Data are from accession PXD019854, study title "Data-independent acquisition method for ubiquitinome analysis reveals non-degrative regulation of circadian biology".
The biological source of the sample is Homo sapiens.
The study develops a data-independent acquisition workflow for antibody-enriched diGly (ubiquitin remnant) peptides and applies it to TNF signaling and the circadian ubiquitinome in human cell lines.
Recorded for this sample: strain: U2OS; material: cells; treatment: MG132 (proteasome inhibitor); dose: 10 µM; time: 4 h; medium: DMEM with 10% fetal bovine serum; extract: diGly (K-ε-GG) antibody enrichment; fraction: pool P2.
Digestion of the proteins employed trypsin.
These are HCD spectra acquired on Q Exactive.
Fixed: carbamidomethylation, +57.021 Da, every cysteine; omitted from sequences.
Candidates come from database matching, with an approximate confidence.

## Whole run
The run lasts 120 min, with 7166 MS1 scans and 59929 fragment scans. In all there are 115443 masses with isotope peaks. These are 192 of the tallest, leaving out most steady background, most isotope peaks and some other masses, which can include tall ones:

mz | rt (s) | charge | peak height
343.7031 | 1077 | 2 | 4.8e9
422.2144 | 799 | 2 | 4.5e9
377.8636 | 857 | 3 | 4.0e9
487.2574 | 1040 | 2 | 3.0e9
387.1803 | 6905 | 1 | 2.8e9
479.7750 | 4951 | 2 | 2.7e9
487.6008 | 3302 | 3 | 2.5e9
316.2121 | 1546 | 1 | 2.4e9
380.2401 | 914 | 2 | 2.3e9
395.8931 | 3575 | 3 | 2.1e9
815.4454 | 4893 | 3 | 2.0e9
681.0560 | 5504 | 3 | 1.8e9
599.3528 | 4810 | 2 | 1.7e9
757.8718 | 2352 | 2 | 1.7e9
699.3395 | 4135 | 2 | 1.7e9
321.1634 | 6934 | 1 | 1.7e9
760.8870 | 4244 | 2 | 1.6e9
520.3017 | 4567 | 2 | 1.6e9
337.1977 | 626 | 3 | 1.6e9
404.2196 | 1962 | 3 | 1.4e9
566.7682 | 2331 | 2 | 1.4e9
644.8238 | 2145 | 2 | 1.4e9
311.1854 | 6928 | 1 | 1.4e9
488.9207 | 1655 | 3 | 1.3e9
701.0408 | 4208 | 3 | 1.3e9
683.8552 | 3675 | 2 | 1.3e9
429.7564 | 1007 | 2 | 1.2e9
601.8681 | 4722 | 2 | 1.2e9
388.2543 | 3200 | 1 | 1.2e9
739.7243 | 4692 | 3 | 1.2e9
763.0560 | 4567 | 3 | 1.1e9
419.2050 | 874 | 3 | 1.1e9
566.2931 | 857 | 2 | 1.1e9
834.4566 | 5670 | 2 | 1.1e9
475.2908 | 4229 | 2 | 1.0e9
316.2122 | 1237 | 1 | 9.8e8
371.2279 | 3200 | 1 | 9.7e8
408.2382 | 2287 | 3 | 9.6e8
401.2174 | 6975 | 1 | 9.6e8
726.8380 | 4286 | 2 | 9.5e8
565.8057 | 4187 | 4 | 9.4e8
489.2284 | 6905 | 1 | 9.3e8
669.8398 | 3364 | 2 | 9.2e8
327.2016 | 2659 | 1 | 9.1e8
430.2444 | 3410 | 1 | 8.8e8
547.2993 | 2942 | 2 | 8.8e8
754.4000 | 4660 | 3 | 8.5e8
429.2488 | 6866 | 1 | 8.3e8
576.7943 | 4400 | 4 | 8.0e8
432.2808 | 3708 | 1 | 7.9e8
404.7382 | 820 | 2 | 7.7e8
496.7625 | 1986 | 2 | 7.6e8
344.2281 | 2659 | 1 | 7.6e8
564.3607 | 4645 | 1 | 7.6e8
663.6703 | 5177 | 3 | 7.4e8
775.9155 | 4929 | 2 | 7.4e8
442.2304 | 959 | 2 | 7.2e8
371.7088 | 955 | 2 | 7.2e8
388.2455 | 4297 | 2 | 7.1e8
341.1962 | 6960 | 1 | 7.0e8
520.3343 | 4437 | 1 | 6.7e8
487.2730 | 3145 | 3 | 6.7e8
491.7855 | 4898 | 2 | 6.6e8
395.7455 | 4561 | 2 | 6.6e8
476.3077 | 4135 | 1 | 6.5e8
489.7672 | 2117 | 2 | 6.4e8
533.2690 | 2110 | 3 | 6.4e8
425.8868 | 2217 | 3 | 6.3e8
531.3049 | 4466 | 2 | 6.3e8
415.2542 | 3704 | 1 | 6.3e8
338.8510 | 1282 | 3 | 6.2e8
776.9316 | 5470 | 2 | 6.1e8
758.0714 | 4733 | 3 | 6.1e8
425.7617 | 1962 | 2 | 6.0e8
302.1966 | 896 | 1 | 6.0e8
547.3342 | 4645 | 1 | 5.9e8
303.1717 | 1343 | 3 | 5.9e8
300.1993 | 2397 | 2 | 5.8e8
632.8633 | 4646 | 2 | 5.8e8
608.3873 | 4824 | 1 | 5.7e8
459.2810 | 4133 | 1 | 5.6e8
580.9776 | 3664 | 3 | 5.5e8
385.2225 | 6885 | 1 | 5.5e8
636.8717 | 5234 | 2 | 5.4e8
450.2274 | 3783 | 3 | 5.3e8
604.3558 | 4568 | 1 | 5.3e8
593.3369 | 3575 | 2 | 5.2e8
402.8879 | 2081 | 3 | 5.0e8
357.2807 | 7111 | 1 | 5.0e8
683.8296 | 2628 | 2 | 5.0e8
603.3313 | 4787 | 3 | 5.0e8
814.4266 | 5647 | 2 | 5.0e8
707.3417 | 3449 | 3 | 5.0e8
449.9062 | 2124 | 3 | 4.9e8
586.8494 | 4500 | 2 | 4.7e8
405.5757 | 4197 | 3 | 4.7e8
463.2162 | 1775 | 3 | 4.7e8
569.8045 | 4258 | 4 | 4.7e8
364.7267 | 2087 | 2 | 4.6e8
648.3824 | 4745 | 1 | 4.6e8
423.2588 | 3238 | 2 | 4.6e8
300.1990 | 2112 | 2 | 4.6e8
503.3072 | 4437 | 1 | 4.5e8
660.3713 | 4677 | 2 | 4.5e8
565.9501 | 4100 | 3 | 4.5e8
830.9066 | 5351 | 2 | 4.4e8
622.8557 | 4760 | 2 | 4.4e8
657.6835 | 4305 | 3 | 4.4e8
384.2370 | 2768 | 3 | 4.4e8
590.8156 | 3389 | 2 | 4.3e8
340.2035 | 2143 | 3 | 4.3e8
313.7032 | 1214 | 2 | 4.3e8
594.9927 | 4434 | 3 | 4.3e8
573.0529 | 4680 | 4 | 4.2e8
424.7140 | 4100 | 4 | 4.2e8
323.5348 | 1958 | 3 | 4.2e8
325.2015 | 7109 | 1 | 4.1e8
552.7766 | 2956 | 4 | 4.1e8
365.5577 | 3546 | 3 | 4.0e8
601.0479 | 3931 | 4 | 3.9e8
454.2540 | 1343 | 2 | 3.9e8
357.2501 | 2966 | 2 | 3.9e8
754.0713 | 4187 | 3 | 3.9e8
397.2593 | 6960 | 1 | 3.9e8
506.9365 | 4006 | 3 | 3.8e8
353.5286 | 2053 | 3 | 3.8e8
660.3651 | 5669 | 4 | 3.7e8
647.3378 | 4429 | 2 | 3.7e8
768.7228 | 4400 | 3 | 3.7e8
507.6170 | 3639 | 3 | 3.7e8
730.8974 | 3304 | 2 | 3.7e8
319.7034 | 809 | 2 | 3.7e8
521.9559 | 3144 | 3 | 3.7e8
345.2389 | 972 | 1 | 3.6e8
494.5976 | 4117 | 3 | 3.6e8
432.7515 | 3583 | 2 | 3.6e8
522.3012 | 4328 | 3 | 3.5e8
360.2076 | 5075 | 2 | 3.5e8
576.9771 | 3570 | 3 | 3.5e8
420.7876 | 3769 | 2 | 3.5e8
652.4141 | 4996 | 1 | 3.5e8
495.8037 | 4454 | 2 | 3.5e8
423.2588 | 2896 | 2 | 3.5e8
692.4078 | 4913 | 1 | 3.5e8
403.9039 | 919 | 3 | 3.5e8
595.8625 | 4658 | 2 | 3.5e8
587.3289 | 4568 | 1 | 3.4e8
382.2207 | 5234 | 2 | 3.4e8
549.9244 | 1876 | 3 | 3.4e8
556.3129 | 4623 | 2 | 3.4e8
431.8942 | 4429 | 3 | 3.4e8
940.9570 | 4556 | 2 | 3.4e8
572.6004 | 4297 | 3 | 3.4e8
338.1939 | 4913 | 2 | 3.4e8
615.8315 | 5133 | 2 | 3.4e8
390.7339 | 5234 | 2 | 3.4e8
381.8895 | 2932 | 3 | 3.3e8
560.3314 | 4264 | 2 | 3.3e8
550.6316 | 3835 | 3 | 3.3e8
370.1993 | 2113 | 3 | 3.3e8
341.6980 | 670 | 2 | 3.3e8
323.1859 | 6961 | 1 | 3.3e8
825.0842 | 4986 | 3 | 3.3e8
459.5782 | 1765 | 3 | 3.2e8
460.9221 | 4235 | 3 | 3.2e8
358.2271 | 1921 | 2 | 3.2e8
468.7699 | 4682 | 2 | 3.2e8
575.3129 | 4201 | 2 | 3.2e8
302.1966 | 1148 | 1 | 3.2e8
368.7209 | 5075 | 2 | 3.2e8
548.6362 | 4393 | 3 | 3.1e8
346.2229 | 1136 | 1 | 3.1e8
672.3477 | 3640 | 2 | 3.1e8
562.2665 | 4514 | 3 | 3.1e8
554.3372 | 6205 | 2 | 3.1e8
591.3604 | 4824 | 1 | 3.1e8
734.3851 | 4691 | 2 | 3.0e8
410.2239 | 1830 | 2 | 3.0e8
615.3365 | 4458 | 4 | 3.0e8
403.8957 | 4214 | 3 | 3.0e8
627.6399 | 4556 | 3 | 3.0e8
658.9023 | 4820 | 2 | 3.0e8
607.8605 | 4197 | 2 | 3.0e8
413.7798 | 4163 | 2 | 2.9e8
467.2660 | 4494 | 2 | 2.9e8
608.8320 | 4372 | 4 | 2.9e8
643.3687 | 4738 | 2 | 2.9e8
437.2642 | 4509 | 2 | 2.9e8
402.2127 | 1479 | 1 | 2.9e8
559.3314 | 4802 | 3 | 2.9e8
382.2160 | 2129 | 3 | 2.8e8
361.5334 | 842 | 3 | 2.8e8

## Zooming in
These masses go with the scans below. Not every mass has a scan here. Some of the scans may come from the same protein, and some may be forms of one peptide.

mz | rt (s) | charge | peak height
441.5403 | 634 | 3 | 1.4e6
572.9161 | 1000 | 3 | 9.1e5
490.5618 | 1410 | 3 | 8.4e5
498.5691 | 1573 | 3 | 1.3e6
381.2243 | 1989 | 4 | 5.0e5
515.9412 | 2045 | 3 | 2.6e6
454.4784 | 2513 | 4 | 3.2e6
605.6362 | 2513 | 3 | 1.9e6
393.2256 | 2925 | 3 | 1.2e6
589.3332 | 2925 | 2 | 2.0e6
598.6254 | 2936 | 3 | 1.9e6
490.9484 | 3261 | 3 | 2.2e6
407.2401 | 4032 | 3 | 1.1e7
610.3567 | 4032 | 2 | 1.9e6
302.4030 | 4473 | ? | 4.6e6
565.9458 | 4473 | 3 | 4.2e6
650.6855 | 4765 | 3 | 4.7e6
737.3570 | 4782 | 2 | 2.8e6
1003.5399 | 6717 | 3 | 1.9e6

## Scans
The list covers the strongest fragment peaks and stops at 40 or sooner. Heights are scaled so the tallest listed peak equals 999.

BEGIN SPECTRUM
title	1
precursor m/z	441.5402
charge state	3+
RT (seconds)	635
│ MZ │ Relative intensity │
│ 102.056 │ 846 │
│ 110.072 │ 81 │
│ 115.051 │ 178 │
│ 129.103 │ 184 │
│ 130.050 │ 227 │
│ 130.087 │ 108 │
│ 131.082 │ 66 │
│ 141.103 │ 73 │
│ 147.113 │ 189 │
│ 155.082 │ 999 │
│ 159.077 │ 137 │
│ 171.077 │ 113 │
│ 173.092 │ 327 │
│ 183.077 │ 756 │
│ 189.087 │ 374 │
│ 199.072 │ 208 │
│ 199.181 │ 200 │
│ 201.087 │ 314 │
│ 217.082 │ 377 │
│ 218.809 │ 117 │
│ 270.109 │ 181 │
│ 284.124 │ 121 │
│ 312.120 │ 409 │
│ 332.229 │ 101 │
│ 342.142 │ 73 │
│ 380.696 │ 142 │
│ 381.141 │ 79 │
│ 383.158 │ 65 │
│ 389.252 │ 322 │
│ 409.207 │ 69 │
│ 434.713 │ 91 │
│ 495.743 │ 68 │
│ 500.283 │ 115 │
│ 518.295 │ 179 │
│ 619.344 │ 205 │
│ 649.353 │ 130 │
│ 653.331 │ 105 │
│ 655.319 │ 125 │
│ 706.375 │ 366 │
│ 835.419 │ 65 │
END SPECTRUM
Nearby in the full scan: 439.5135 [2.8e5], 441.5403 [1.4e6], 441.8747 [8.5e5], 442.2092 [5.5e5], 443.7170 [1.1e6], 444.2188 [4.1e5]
What each peak is:
147.113	y_1 +K
389.252	y_2 +K[GG]
518.295	y_3 +E
619.344	y_4 +T
706.375	y_5 +S
835.419	y_6 +E
201.087	b_2 +EA
129.103	y_1-H2O
130.087	y_1-NH3
500.283	y_3-H2O
409.207	y_6-H2O²⁺
183.077	b_2-H2O
312.120	b_3-H2O
383.158	b_4-H2O
102.056	a_1
173.092	a_2
131.082	int. AS-CO
159.077	int. AS
171.077	int. ST-H2O
189.087	int. ST
199.072	int. SE-H2O
217.082	int. SE
Candidates: {"EAEASESTEK[GG]K": "99%"}
From: Nucleolar complex protein 3 homolog (NOC3L, Q8WTT2)

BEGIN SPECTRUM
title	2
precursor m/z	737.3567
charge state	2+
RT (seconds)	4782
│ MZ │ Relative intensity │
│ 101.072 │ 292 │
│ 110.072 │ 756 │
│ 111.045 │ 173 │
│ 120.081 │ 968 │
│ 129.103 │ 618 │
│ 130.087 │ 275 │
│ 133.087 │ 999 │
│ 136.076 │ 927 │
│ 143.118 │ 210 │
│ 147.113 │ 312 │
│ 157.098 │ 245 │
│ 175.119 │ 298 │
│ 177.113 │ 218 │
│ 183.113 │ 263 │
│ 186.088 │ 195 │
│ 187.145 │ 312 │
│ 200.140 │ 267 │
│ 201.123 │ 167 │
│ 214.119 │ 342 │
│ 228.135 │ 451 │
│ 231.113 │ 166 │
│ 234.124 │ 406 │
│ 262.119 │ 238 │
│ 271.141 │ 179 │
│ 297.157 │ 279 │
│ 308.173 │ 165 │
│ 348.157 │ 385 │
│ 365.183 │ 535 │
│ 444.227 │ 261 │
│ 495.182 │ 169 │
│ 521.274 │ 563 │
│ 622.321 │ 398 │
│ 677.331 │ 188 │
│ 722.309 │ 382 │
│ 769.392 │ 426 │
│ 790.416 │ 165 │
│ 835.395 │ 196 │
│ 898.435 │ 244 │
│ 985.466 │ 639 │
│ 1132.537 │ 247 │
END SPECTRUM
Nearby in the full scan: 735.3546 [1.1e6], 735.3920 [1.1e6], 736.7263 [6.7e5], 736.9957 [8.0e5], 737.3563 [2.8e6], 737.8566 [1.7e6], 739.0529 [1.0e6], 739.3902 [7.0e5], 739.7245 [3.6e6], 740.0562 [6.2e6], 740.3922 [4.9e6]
What each peak is:
147.113	y_1 +K
365.183	y_2 +W[Dioxidation]
521.274	y_4 +GV
622.321	y_5 +T
769.392	y_6 +F
898.435	y_7 +E
985.466	y_8 +S
1132.537	y_9 +F
228.135	b_3 +AGV
129.103	y_1-H2O
130.087	y_1-NH3
348.157	y_2-NH3
101.072	a_2
200.140	a_3
157.098	int. GV
214.119	int. VN
234.124	int. NF-CO
262.119	int. NF
271.141	int. GVN
120.081	immonium F
Candidates: {"AGVNFSEFTGVW[Dioxidation]K": "90%"}
From: Programmed cell death protein 6 (PDCD6, O75340)

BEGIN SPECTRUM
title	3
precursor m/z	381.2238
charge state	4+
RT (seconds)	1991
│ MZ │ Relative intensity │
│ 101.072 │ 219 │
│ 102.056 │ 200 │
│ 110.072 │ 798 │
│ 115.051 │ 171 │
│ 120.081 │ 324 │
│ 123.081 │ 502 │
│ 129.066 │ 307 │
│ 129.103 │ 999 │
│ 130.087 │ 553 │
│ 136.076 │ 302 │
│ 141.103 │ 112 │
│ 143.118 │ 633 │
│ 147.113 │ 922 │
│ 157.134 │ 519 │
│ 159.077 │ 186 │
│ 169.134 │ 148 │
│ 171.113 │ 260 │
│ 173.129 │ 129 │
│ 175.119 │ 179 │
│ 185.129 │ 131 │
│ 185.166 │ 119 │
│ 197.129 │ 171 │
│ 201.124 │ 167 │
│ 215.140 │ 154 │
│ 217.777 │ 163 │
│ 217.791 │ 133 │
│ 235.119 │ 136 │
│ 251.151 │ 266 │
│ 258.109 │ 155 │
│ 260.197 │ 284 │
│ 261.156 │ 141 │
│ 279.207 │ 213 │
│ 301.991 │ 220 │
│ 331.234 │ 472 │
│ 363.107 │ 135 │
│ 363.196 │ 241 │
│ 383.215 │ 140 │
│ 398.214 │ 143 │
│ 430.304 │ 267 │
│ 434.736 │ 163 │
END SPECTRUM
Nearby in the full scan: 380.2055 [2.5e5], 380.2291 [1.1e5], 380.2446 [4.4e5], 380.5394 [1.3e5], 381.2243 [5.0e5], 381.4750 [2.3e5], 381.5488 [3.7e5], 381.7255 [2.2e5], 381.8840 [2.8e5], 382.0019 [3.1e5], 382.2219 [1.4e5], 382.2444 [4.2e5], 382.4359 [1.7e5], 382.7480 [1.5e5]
What each peak is:
147.113	y_1 +K
260.197	y_2 +I
331.234	y_3 +A
430.304	y_4 +V
185.129	b_2 +AI
129.103	y_1-H2O
130.087	y_1-NH3
157.134	a_2
101.072	immonium Q
102.056	immonium E
110.072	immonium H
Candidates: {"AIHK[GG]ETGQIVAIK": "80%"}
From: Serine/threonine-protein kinase 4 (STK4, Q13043), if the peptide is right

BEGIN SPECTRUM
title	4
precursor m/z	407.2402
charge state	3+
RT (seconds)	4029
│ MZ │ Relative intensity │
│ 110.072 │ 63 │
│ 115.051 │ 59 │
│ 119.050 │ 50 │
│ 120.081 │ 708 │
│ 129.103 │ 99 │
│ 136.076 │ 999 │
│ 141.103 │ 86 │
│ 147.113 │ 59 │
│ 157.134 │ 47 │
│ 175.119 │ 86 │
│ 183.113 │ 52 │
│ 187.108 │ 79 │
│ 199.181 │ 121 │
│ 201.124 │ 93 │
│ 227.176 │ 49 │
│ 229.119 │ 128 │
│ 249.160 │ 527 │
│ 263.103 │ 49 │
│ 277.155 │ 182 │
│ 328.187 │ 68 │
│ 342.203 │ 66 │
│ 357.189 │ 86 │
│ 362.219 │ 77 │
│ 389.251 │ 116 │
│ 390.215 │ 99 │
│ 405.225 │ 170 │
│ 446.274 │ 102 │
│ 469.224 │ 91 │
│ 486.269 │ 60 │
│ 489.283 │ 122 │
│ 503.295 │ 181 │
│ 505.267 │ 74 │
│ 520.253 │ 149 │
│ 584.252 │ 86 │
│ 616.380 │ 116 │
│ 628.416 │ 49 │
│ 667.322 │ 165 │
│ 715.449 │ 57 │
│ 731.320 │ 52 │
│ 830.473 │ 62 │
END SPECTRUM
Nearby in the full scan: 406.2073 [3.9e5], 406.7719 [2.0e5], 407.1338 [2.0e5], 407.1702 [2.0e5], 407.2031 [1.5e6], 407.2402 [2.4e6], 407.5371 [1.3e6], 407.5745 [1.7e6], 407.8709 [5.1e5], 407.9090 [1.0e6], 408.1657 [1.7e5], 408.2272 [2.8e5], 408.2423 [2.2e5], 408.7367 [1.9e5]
What each peak is:
147.113	y_1 +K
389.251	y_2 +K[GG]
503.295	y_3 +N
616.380	y_4 +L
715.449	y_5 +V
830.473	y_6 +D
277.155	b_2 +YL
505.267	b_4 +LD
129.103	y_1-H2O
486.269	y_3-NH3
249.160	a_2
199.181	int. LL-CO
201.124	int. LD-CO
227.176	int. LL
229.119	int. LD
328.187	int. LDV
342.203	int. LLD
357.189	int. NK[GG]
136.076	immonium Y
Candidates: {"YLLDVLNK[GG]K": "99%"}
From: Gamma-tubulin complex component 3 (TUBGCP3, Q96CW5)

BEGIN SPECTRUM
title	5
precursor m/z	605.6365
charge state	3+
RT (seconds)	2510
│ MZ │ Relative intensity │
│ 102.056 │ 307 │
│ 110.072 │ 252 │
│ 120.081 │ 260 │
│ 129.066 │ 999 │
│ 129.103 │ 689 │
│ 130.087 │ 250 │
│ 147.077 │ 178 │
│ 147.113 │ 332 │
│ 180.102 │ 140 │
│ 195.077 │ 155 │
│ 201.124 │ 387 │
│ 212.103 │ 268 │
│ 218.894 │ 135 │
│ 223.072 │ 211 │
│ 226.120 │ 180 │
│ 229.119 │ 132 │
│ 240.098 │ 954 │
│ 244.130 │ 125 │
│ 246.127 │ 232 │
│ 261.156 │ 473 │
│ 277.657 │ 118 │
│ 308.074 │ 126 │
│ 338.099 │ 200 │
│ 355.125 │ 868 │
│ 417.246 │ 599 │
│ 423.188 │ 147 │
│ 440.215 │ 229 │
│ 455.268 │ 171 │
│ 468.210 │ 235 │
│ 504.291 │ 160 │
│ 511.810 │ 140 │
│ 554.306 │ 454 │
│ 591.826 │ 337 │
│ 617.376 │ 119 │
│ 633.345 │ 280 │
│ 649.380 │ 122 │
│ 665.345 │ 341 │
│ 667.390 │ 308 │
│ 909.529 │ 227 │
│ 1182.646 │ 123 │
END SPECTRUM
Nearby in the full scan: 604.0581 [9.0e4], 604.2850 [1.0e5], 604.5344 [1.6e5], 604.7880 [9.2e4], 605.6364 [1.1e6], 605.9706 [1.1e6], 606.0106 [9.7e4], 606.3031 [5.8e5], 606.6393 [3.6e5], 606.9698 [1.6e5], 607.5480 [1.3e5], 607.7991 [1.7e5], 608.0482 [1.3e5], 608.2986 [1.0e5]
What each peak is:
147.113	y_1 +K
261.156	y_2 +N
417.246	y_4 +GV
554.306	y_5 +H
277.657	y_5²⁺
667.390	y_6 +L
909.529	y_7 +K[GG]
455.268	y_7²⁺
511.810	y_8²⁺ +I
1182.646	y_9 +C
591.826	y_9²⁺
665.345	y_10²⁺ +M[Oxidation]
129.103	y_1-H2O
130.087	y_1-NH3
244.130	y_2-NH3
633.345	y_10-CH4SO²⁺
240.098	b_2-H2O
355.125	b_3-H2O
468.210	b_4-H2O
102.056	a_1
201.124	int. DL-CO
229.119	int. DL
308.074	int. M[Oxidation]C
110.072	immonium H
Candidates: {"EQDLM[Oxidation]CIK[GG]LHGVNK": "99%"}
From: Kelch-like protein 9 (KLHL9, Q9P2J3)

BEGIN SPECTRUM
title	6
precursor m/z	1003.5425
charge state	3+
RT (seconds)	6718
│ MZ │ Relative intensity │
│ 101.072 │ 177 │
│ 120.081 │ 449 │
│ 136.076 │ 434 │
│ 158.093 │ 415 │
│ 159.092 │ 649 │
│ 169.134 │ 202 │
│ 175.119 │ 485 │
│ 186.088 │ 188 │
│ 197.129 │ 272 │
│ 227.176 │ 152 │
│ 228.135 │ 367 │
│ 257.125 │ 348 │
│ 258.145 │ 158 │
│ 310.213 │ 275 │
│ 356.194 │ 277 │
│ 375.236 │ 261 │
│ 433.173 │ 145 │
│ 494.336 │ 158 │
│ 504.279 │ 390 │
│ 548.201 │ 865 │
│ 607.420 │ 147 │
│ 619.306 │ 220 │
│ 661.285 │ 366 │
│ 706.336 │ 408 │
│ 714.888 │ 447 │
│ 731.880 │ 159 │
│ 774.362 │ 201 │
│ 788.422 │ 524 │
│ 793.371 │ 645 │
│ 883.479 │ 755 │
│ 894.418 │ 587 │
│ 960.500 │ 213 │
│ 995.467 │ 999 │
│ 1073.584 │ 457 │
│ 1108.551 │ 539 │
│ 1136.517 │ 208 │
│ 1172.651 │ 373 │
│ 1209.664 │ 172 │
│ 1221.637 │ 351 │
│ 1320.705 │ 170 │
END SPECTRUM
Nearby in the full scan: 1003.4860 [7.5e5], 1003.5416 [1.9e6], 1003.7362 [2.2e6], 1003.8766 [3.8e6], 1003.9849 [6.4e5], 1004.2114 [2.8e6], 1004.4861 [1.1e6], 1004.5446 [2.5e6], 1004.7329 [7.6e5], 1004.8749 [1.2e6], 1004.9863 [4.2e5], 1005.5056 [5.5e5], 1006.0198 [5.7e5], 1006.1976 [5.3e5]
What each peak is:
175.119	y_1 +R
375.236	y_3 +SL
504.279	y_4 +E
619.306	y_5 +D
706.336	y_6 +S
793.371	y_7 +S
894.418	y_8 +T
995.467	y_9 +T
1108.551	y_10 +L
1221.637	y_11 +L
1320.705	y_12 +V
227.176	b_2 +IL
960.500	b_8
1073.584	b_9 +I
1172.651	b_10 +V
714.888	b_12²⁺ +QQ
788.422	b_13²⁺ +F
158.093	y_1-NH3
310.213	b_3-H2O
186.088	int. QG
228.135	int. VQ
257.125	int. QQ
356.194	int. VQQ
101.072	immonium Q
120.081	immonium F
136.076	immonium Y
Candidates: {"ILTHFYQGIVQQFLVLLTTSSDESLR": "99%"}
From: Gamma-tubulin complex component 3 (TUBGCP3, Q96CW5)

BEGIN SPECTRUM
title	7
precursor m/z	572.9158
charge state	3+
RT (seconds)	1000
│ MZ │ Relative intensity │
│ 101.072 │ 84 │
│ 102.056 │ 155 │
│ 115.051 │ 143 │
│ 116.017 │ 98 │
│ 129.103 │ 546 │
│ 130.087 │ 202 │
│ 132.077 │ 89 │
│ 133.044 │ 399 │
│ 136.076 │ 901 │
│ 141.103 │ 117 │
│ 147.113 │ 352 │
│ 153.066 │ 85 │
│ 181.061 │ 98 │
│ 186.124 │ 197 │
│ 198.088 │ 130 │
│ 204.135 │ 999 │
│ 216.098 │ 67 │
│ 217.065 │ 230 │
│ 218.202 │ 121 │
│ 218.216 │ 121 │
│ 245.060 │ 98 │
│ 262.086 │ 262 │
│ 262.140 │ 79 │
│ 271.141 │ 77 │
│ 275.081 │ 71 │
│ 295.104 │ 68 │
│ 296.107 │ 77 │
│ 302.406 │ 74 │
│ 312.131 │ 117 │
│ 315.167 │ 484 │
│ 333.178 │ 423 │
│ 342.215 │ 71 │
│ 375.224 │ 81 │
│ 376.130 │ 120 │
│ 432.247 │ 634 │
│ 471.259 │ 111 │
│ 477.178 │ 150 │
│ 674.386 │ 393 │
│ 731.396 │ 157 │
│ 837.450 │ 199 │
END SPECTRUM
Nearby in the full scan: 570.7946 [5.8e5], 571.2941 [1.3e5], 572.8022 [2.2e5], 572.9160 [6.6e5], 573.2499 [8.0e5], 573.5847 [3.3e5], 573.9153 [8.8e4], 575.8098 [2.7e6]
What each peak is:
147.113	y_1 +K
204.135	y_2 +G
333.178	y_3 +E
432.247	y_4 +V
674.386	y_5 +K[GG]
837.450	y_6 +Y
262.086	b_2 +M[Oxidation]N
376.130	b_3 +N
477.178	b_4 +T
129.103	y_1-H2O
130.087	y_1-NH3
186.124	y_2-H2O
315.167	y_3-H2O
198.088	b_2-CH4SO
245.060	b_2-NH3
312.131	b_3-CH4SO
216.098	int. NT
275.081	int. NC
342.215	int. K[GG]V
471.259	int. K[GG]VE
102.056	immonium E
133.044	immonium C(cam)
136.076	immonium Y
Candidates: {"M[Oxidation]NNTENCYK[GG]VEGK": "99%"}
From: Gamma-tubulin complex component 3 (TUBGCP3, Q96CW5)

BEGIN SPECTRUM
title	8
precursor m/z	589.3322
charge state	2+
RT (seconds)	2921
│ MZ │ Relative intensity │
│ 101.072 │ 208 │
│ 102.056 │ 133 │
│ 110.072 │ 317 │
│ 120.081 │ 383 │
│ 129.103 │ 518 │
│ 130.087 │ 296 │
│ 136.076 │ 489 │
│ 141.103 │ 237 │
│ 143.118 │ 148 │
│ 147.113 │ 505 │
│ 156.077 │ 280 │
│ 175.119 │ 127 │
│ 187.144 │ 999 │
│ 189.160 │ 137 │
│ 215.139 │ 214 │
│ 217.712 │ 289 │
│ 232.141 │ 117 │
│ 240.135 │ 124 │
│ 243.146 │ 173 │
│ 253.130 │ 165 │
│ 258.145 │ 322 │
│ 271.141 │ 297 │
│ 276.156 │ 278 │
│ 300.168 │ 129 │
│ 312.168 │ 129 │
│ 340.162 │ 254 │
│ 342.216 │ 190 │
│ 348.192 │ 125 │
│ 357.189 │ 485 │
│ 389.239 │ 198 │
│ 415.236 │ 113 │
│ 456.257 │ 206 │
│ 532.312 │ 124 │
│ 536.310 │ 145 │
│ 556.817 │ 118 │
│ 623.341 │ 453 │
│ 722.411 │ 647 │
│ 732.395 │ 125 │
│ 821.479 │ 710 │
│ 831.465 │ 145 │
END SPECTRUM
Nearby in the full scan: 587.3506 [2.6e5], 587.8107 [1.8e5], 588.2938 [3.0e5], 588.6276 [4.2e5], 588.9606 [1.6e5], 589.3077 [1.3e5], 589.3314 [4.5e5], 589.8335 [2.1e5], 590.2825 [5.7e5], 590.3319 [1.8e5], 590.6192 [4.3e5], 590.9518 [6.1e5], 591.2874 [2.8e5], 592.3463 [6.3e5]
What each peak is:
147.113	y_1 +K
276.156	y_2 +E
389.239	y_3 +L
536.310	y_4 +F
623.341	y_5 +S
722.411	y_6 +V
821.479	y_7 +V
532.312	y_8²⁺ +K[GG]
357.189	b_2 +NK[GG]
456.257	b_3 +V
129.103	y_1-H2O
130.087	y_1-NH3
258.145	y_2-H2O
340.162	b_2-NH3
342.216	int. K[GG]V
348.192	int. SFL
102.056	immonium E
120.081	immonium F
Candidates: {"NK[GG]VVSFLEK": "99%"}
From: FIGNL1-interacting regulator of recombination and mitosis (FIRRM, Q9NSG2)

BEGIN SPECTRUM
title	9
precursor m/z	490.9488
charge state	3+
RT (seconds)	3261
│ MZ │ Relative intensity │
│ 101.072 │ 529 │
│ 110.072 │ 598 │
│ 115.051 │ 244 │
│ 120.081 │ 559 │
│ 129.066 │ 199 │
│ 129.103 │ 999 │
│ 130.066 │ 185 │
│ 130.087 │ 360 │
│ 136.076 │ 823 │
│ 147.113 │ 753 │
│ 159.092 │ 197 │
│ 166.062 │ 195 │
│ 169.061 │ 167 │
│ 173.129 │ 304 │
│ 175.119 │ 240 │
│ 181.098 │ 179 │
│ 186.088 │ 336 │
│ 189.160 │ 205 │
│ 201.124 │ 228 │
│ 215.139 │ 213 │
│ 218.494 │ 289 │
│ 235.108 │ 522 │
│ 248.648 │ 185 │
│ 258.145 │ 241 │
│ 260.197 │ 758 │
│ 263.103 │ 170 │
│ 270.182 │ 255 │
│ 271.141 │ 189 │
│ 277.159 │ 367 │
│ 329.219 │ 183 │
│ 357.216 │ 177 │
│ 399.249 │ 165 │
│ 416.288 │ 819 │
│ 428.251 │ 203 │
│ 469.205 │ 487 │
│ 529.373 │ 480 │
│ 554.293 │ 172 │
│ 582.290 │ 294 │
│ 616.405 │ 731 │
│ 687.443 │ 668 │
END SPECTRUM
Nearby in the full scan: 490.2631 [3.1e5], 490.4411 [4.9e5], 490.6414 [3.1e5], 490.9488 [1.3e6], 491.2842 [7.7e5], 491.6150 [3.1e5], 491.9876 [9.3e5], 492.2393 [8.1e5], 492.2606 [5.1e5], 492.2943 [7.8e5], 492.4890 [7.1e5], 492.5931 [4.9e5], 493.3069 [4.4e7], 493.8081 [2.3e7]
What each peak is:
147.113	y_1 +K
260.197	y_2 +I
416.288	y_4 +GV
529.373	y_5 +L
616.405	y_6 +S
687.443	y_7 +A
129.103	y_1-H2O
130.087	y_1-NH3
399.249	y_8-H2O²⁺
428.251	y_9-NH3²⁺
469.205	b_3-NH3
235.108	b_3-NH3²⁺
582.290	b_4-NH3
101.072	a_1
173.129	int. SL-CO
186.088	int. GQ
201.124	int. SL
258.145	int. SLG
270.182	int. LGV
357.216	int. SLGV
Candidates: {"QDK[GG]LGQASLGVIK": "99%"}
From: Nucleolar complex protein 3 homolog (NOC3L, Q8WTT2)

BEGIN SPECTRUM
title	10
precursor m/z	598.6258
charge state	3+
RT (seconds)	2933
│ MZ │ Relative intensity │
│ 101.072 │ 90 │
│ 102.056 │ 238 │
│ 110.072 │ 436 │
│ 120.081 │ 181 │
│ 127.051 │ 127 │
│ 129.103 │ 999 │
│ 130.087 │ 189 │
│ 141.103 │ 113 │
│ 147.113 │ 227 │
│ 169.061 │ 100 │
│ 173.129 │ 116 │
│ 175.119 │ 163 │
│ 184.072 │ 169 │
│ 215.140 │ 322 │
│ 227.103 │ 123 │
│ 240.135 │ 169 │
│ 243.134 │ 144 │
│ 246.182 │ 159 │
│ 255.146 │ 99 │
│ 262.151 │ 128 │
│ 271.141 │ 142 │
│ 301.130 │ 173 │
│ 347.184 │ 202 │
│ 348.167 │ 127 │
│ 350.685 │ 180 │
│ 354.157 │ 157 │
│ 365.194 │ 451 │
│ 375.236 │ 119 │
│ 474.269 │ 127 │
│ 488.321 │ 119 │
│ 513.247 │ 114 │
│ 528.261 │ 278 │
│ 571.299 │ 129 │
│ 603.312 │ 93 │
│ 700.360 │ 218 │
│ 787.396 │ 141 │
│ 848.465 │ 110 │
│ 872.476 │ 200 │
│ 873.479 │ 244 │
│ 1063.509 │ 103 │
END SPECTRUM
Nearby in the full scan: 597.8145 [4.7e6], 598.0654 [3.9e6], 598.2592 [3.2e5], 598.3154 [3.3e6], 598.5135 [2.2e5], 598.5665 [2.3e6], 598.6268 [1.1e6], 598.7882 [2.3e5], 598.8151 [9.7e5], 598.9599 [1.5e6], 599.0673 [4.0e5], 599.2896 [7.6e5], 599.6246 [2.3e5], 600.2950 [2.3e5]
What each peak is:
175.119	y_1 +R
262.151	y_2 +S
375.236	y_3 +L
488.321	y_4 +L
169.061	b_2-H2O
102.056	a_1
Candidates: {"EGESAK[GG]SINEM[Oxidation]LLSR": "90%"}
From: Probable E3 ubiquitin-protein ligase HECTD4 (HECTD4, Q9Y4D8)

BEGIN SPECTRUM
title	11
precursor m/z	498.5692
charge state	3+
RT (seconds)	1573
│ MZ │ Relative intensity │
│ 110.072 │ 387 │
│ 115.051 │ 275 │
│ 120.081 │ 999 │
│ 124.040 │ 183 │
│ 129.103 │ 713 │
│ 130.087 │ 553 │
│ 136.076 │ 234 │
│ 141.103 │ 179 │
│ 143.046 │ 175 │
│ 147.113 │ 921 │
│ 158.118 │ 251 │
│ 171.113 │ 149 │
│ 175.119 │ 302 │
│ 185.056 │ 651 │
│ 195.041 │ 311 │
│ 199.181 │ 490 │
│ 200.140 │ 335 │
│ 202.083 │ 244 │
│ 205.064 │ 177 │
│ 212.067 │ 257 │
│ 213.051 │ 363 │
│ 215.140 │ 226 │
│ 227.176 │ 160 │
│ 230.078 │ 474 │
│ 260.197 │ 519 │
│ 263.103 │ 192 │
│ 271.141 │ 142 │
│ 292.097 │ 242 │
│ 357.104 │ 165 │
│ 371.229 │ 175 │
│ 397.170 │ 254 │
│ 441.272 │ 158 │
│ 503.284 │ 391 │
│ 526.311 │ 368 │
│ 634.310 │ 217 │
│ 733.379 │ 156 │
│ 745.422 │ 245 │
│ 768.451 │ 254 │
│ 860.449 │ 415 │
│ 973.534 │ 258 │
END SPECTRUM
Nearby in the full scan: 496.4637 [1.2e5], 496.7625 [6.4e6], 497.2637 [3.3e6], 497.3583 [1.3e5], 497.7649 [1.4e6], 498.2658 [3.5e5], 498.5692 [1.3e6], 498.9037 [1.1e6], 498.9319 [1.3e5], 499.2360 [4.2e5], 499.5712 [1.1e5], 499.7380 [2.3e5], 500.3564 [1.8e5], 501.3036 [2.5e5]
What each peak is:
147.113	y_1 +K
260.197	y_2 +L
503.284	y_4 +NE
745.422	y_5 +K[GG]
860.449	y_6 +D
973.534	y_7 +I
230.078	b_2 +DN
129.103	y_1-H2O
130.087	y_1-NH3
371.229	y_3-H2O
212.067	b_2-H2O
213.051	b_2-NH3
357.104	b_4-NH3
202.083	a_2
292.097	int. SGM[Oxidation]
Candidates: {"DNSGM[Oxidation]IDK[GG]NELK": "99%"}
From: Programmed cell death protein 6 (PDCD6, O75340)

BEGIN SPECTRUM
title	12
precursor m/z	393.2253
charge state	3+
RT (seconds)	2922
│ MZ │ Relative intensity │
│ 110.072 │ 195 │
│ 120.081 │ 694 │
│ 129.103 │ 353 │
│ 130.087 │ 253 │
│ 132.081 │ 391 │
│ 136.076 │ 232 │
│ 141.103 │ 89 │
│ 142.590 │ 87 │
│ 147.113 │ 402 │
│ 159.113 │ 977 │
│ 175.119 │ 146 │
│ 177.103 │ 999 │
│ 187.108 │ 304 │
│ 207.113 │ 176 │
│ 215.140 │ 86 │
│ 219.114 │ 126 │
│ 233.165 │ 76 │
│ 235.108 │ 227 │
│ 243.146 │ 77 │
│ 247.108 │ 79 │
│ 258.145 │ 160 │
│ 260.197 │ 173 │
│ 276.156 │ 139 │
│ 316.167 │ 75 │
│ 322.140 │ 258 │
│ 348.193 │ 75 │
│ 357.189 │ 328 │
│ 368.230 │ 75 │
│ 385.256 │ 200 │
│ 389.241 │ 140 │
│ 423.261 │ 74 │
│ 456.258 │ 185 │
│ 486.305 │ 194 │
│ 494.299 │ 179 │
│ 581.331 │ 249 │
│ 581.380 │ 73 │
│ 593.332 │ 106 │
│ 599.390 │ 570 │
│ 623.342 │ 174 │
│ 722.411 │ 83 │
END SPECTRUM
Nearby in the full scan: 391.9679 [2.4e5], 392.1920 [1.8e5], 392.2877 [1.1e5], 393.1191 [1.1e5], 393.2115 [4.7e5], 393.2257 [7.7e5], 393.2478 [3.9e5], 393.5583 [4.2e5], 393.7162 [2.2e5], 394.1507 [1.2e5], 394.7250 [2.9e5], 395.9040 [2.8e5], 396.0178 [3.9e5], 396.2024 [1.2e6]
The same neutral mass as scan 8, in a different charge state and at about the same time. Recurring here: that scan's b_2, b_3, y_1, y_2, y_3, y_5 and y_6.
What each peak is:
147.113	y_1 +K
276.156	y_2 +E
389.241	y_3 +L
623.342	y_5 +SF
722.411	y_6 +V
357.189	b_2 +NK[GG]
456.258	b_3 +V
129.103	y_1-H2O
130.087	y_1-NH3
258.145	y_2-H2O
348.193	int. SFL
120.081	immonium F
Candidates: {"NK[GG]VVSFLEK": "99%"}
From: FIGNL1-interacting regulator of recombination and mitosis (FIRRM, Q9NSG2)

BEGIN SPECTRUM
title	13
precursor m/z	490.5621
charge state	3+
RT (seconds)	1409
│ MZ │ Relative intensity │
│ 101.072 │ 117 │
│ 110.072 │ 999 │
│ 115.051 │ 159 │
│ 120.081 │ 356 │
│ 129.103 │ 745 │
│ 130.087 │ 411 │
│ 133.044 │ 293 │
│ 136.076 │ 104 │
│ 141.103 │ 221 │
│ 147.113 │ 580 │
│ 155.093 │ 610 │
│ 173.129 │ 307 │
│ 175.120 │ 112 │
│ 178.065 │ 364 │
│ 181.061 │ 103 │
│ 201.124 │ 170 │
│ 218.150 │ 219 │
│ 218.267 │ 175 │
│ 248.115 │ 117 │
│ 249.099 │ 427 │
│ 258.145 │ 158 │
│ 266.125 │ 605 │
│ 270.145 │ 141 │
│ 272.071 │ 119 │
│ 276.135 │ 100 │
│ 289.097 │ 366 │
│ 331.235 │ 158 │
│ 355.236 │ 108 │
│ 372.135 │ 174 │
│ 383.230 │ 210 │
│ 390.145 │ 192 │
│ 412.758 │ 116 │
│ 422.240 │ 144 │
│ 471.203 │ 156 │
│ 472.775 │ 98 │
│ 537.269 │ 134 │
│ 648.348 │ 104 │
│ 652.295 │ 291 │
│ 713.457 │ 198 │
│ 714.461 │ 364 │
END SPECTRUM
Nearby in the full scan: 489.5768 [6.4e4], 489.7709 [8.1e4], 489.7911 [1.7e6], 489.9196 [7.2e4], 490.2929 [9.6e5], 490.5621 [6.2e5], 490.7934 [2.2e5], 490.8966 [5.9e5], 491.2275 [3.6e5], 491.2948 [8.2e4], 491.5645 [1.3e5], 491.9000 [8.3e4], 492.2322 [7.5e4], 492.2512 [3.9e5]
What each peak is:
147.113	y_1 +K
422.240	y_3 +FQ
537.269	y_4 +D
652.295	y_5 +D
289.097	b_2 +CQ
390.145	b_3 +T
129.103	y_1-H2O
130.087	y_1-NH3
258.145	y_2-NH3
272.071	b_2-NH3
372.135	b_3-H2O
471.203	b_4-H2O
133.044	a_1
101.072	immonium Q
120.081	immonium F
Candidates: {"CQTVSK[GG]DDFQK": "99%"}
From: Probable E3 ubiquitin-protein ligase HECTD4 (HECTD4, Q9Y4D8)

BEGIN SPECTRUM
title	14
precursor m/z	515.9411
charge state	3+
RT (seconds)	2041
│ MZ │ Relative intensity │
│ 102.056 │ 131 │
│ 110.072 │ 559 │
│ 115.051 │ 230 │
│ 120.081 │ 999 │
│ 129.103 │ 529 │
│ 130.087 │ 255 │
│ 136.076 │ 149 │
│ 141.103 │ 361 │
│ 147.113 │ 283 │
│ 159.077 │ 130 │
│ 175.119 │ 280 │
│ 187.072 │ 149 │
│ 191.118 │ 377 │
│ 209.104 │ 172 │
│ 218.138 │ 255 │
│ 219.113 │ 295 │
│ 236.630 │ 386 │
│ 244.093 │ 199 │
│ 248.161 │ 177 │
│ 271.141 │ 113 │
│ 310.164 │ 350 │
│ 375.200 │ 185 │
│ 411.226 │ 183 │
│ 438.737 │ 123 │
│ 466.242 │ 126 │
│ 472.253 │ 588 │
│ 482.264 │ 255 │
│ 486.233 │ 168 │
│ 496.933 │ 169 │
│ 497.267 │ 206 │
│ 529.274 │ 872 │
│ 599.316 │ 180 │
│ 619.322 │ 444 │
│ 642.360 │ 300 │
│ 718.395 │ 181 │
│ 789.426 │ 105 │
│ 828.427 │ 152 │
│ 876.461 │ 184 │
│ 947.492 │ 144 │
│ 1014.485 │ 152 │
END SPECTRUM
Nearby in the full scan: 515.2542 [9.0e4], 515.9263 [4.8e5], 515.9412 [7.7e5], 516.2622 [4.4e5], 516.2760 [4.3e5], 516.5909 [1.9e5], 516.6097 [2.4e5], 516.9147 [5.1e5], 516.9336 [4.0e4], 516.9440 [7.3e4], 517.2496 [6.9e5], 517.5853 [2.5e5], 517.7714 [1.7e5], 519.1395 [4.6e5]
What each peak is:
147.113	y_1 +K
248.161	y_2 +T
411.226	y_3 +Y
482.264	y_4 +A
619.322	y_5 +H
310.164	y_5²⁺
718.395	y_6 +V
789.426	y_7 +A
876.461	y_8 +S
438.737	y_8²⁺
947.492	y_9 +A
486.233	b_4
599.316	b_5 +L
828.427	b_8 +ASA
129.103	y_1-H2O
130.087	y_1-NH3
244.093	int. GGE
102.056	immonium E
110.072	immonium H
136.076	immonium Y
Candidates: {"K[GG]GGELASAVHAYTK": "99%"}
From: Gamma-tubulin complex component 3 (TUBGCP3, Q96CW5)

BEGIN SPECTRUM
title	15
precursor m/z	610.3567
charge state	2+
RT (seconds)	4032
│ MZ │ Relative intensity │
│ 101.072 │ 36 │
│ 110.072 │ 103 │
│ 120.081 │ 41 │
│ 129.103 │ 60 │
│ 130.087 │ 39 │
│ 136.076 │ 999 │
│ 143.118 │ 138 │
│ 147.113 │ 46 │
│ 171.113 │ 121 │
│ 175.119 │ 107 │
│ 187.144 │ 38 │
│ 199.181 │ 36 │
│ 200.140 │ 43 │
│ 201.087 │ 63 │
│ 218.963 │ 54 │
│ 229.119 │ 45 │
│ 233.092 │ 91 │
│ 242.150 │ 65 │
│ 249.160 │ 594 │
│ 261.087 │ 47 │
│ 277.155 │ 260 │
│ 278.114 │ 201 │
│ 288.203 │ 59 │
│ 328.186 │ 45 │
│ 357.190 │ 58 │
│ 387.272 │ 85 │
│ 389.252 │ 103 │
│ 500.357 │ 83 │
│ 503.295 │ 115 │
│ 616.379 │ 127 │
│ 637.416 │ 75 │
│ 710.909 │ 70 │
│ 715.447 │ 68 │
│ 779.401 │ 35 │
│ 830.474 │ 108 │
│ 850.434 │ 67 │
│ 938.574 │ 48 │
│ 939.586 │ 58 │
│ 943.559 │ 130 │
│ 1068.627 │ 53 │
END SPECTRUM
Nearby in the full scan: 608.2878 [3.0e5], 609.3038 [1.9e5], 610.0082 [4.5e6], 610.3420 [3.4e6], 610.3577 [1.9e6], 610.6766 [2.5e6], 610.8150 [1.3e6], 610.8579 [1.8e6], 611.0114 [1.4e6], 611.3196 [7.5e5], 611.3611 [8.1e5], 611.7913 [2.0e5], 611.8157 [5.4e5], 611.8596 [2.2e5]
The same neutral mass as scan 4, at another charge and at about the same time. Shared peaks include scan 4's b_2, y_1, y_2, y_3, y_4, y_5 and y_6.
What each peak is:
147.113	y_1 +K
389.252	y_2 +K[GG]
503.295	y_3 +N
616.379	y_4 +L
715.447	y_5 +V
830.474	y_6 +D
943.559	y_7 +L
277.155	b_2 +YL
129.103	y_1-H2O
130.087	y_1-NH3
249.160	a_2
229.119	int. LD
328.186	int. LDV
357.190	int. NK[GG]
136.076	immonium Y
Candidates: {"YLLDVLNK[GG]K": "99%"}
From: Gamma-tubulin complex component 3 (TUBGCP3, Q96CW5)

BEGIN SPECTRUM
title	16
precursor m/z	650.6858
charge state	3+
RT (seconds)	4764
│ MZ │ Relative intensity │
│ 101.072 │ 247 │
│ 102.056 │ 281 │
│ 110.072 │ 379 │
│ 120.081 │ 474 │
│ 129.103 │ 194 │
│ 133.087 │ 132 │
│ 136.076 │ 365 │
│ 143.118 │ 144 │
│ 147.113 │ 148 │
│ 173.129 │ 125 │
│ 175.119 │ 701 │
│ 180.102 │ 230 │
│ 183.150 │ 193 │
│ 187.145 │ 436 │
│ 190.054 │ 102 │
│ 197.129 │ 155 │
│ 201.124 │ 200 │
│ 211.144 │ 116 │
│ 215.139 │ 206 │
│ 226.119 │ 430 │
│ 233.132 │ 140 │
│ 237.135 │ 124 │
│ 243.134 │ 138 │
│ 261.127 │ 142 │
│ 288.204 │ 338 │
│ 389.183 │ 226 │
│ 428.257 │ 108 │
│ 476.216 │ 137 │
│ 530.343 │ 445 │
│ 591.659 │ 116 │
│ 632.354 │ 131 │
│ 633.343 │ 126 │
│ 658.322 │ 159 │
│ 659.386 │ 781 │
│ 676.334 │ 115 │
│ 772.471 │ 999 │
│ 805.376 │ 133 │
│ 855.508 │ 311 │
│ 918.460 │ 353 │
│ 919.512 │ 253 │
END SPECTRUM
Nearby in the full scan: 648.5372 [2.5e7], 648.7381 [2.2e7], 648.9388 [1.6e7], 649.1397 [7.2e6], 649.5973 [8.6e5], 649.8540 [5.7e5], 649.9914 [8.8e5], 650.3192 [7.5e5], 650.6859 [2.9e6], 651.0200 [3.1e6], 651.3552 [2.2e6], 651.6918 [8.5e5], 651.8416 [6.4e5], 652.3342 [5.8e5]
What each peak is:
175.119	y_1 +R
288.204	y_2 +L
530.343	y_3 +K[GG]
659.386	y_4 +E
772.471	y_5 +L
919.512	y_6 +M[Oxidation]
211.144	b_2 +LP
676.334	b_6
918.460	b_8 +LE
855.508	y_6-CH4SO
658.322	b_6-H2O
183.150	a_2
173.129	int. SL-CO
201.124	int. SL
215.139	int. LE-CO
226.119	int. PQ
233.132	int. IM[Oxidation]-CO
243.134	int. LE
261.127	int. IM[Oxidation]
389.183	int. PQY
476.216	int. PQYS
101.072	immonium Q
102.056	immonium E
136.076	immonium Y
Candidates: {"LPQYSSLEIM[Oxidation]LEK[GG]LR": "99%"}
From: Probable E3 ubiquitin-protein ligase HECTD4 (HECTD4, Q9Y4D8)

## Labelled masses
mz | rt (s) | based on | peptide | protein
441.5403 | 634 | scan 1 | EAEASESTEK[GG]K | NOC3L
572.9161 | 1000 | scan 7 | M[Oxidation]NNTENCYK[GG]VEGK | TUBGCP3
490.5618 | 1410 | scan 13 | CQTVSK[GG]DDFQK | HECTD4
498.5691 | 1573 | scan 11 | DNSGM[Oxidation]IDK[GG]NELK | PDCD6
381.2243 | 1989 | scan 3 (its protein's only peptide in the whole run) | AIHK[GG]ETGQIVAIK (uncertain) | STK4, if the peptide is right (rests on one peptide)
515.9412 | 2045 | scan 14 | K[GG]GGELASAVHAYTK | TUBGCP3
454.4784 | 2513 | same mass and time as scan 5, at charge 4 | EQDLM[Oxidation]CIK[GG]LHGVNK | KLHL9
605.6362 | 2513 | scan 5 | EQDLM[Oxidation]CIK[GG]LHGVNK | KLHL9
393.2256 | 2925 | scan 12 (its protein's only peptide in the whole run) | NK[GG]VVSFLEK | FIRRM (rests on one peptide)
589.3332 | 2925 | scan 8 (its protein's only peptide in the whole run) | NK[GG]VVSFLEK | FIRRM (rests on one peptide)
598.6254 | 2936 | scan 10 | EGESAK[GG]SINEM[Oxidation]LLSR | HECTD4
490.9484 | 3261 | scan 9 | QDK[GG]LGQASLGVIK | NOC3L
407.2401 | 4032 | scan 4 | YLLDVLNK[GG]K | TUBGCP3
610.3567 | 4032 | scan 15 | YLLDVLNK[GG]K | TUBGCP3
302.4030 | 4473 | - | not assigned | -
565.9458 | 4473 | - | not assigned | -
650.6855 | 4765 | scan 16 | LPQYSSLEIM[Oxidation]LEK[GG]LR | HECTD4
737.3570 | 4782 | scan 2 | AGVNFSEFTGVW[Dioxidation]K | PDCD6
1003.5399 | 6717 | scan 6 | ILTHFYQGIVQQFLVLLTTSSDESLR | TUBGCP3

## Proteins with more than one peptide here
- Scans 1 and 9: 2 peptides of Nucleolar complex protein 3 homolog (NOC3L, Q8WTT2). These scans cover residues 391-403 and 477-487 of its 800 residues.
- Scans 2 and 11: 2 peptides of Programmed cell death protein 6 (PDCD6, O75340). These scans cover residues 78-90 and 105-116 of its 191 residues.
- Scans 4, 6, 7, 14 and 15: 4 peptides of Gamma-tubulin complex component 3 (TUBGCP3, Q96CW5). These scans cover residues 268-280, 392-405, 544-552 and 849-874 of its 907 residues.
- Scans 10, 13 and 16: 3 peptides of Probable E3 ubiquitin-protein ligase HECTD4 (HECTD4, Q9Y4D8). These scans cover residues 72-86, 425-435 and 3970-3984 of its 3996 residues.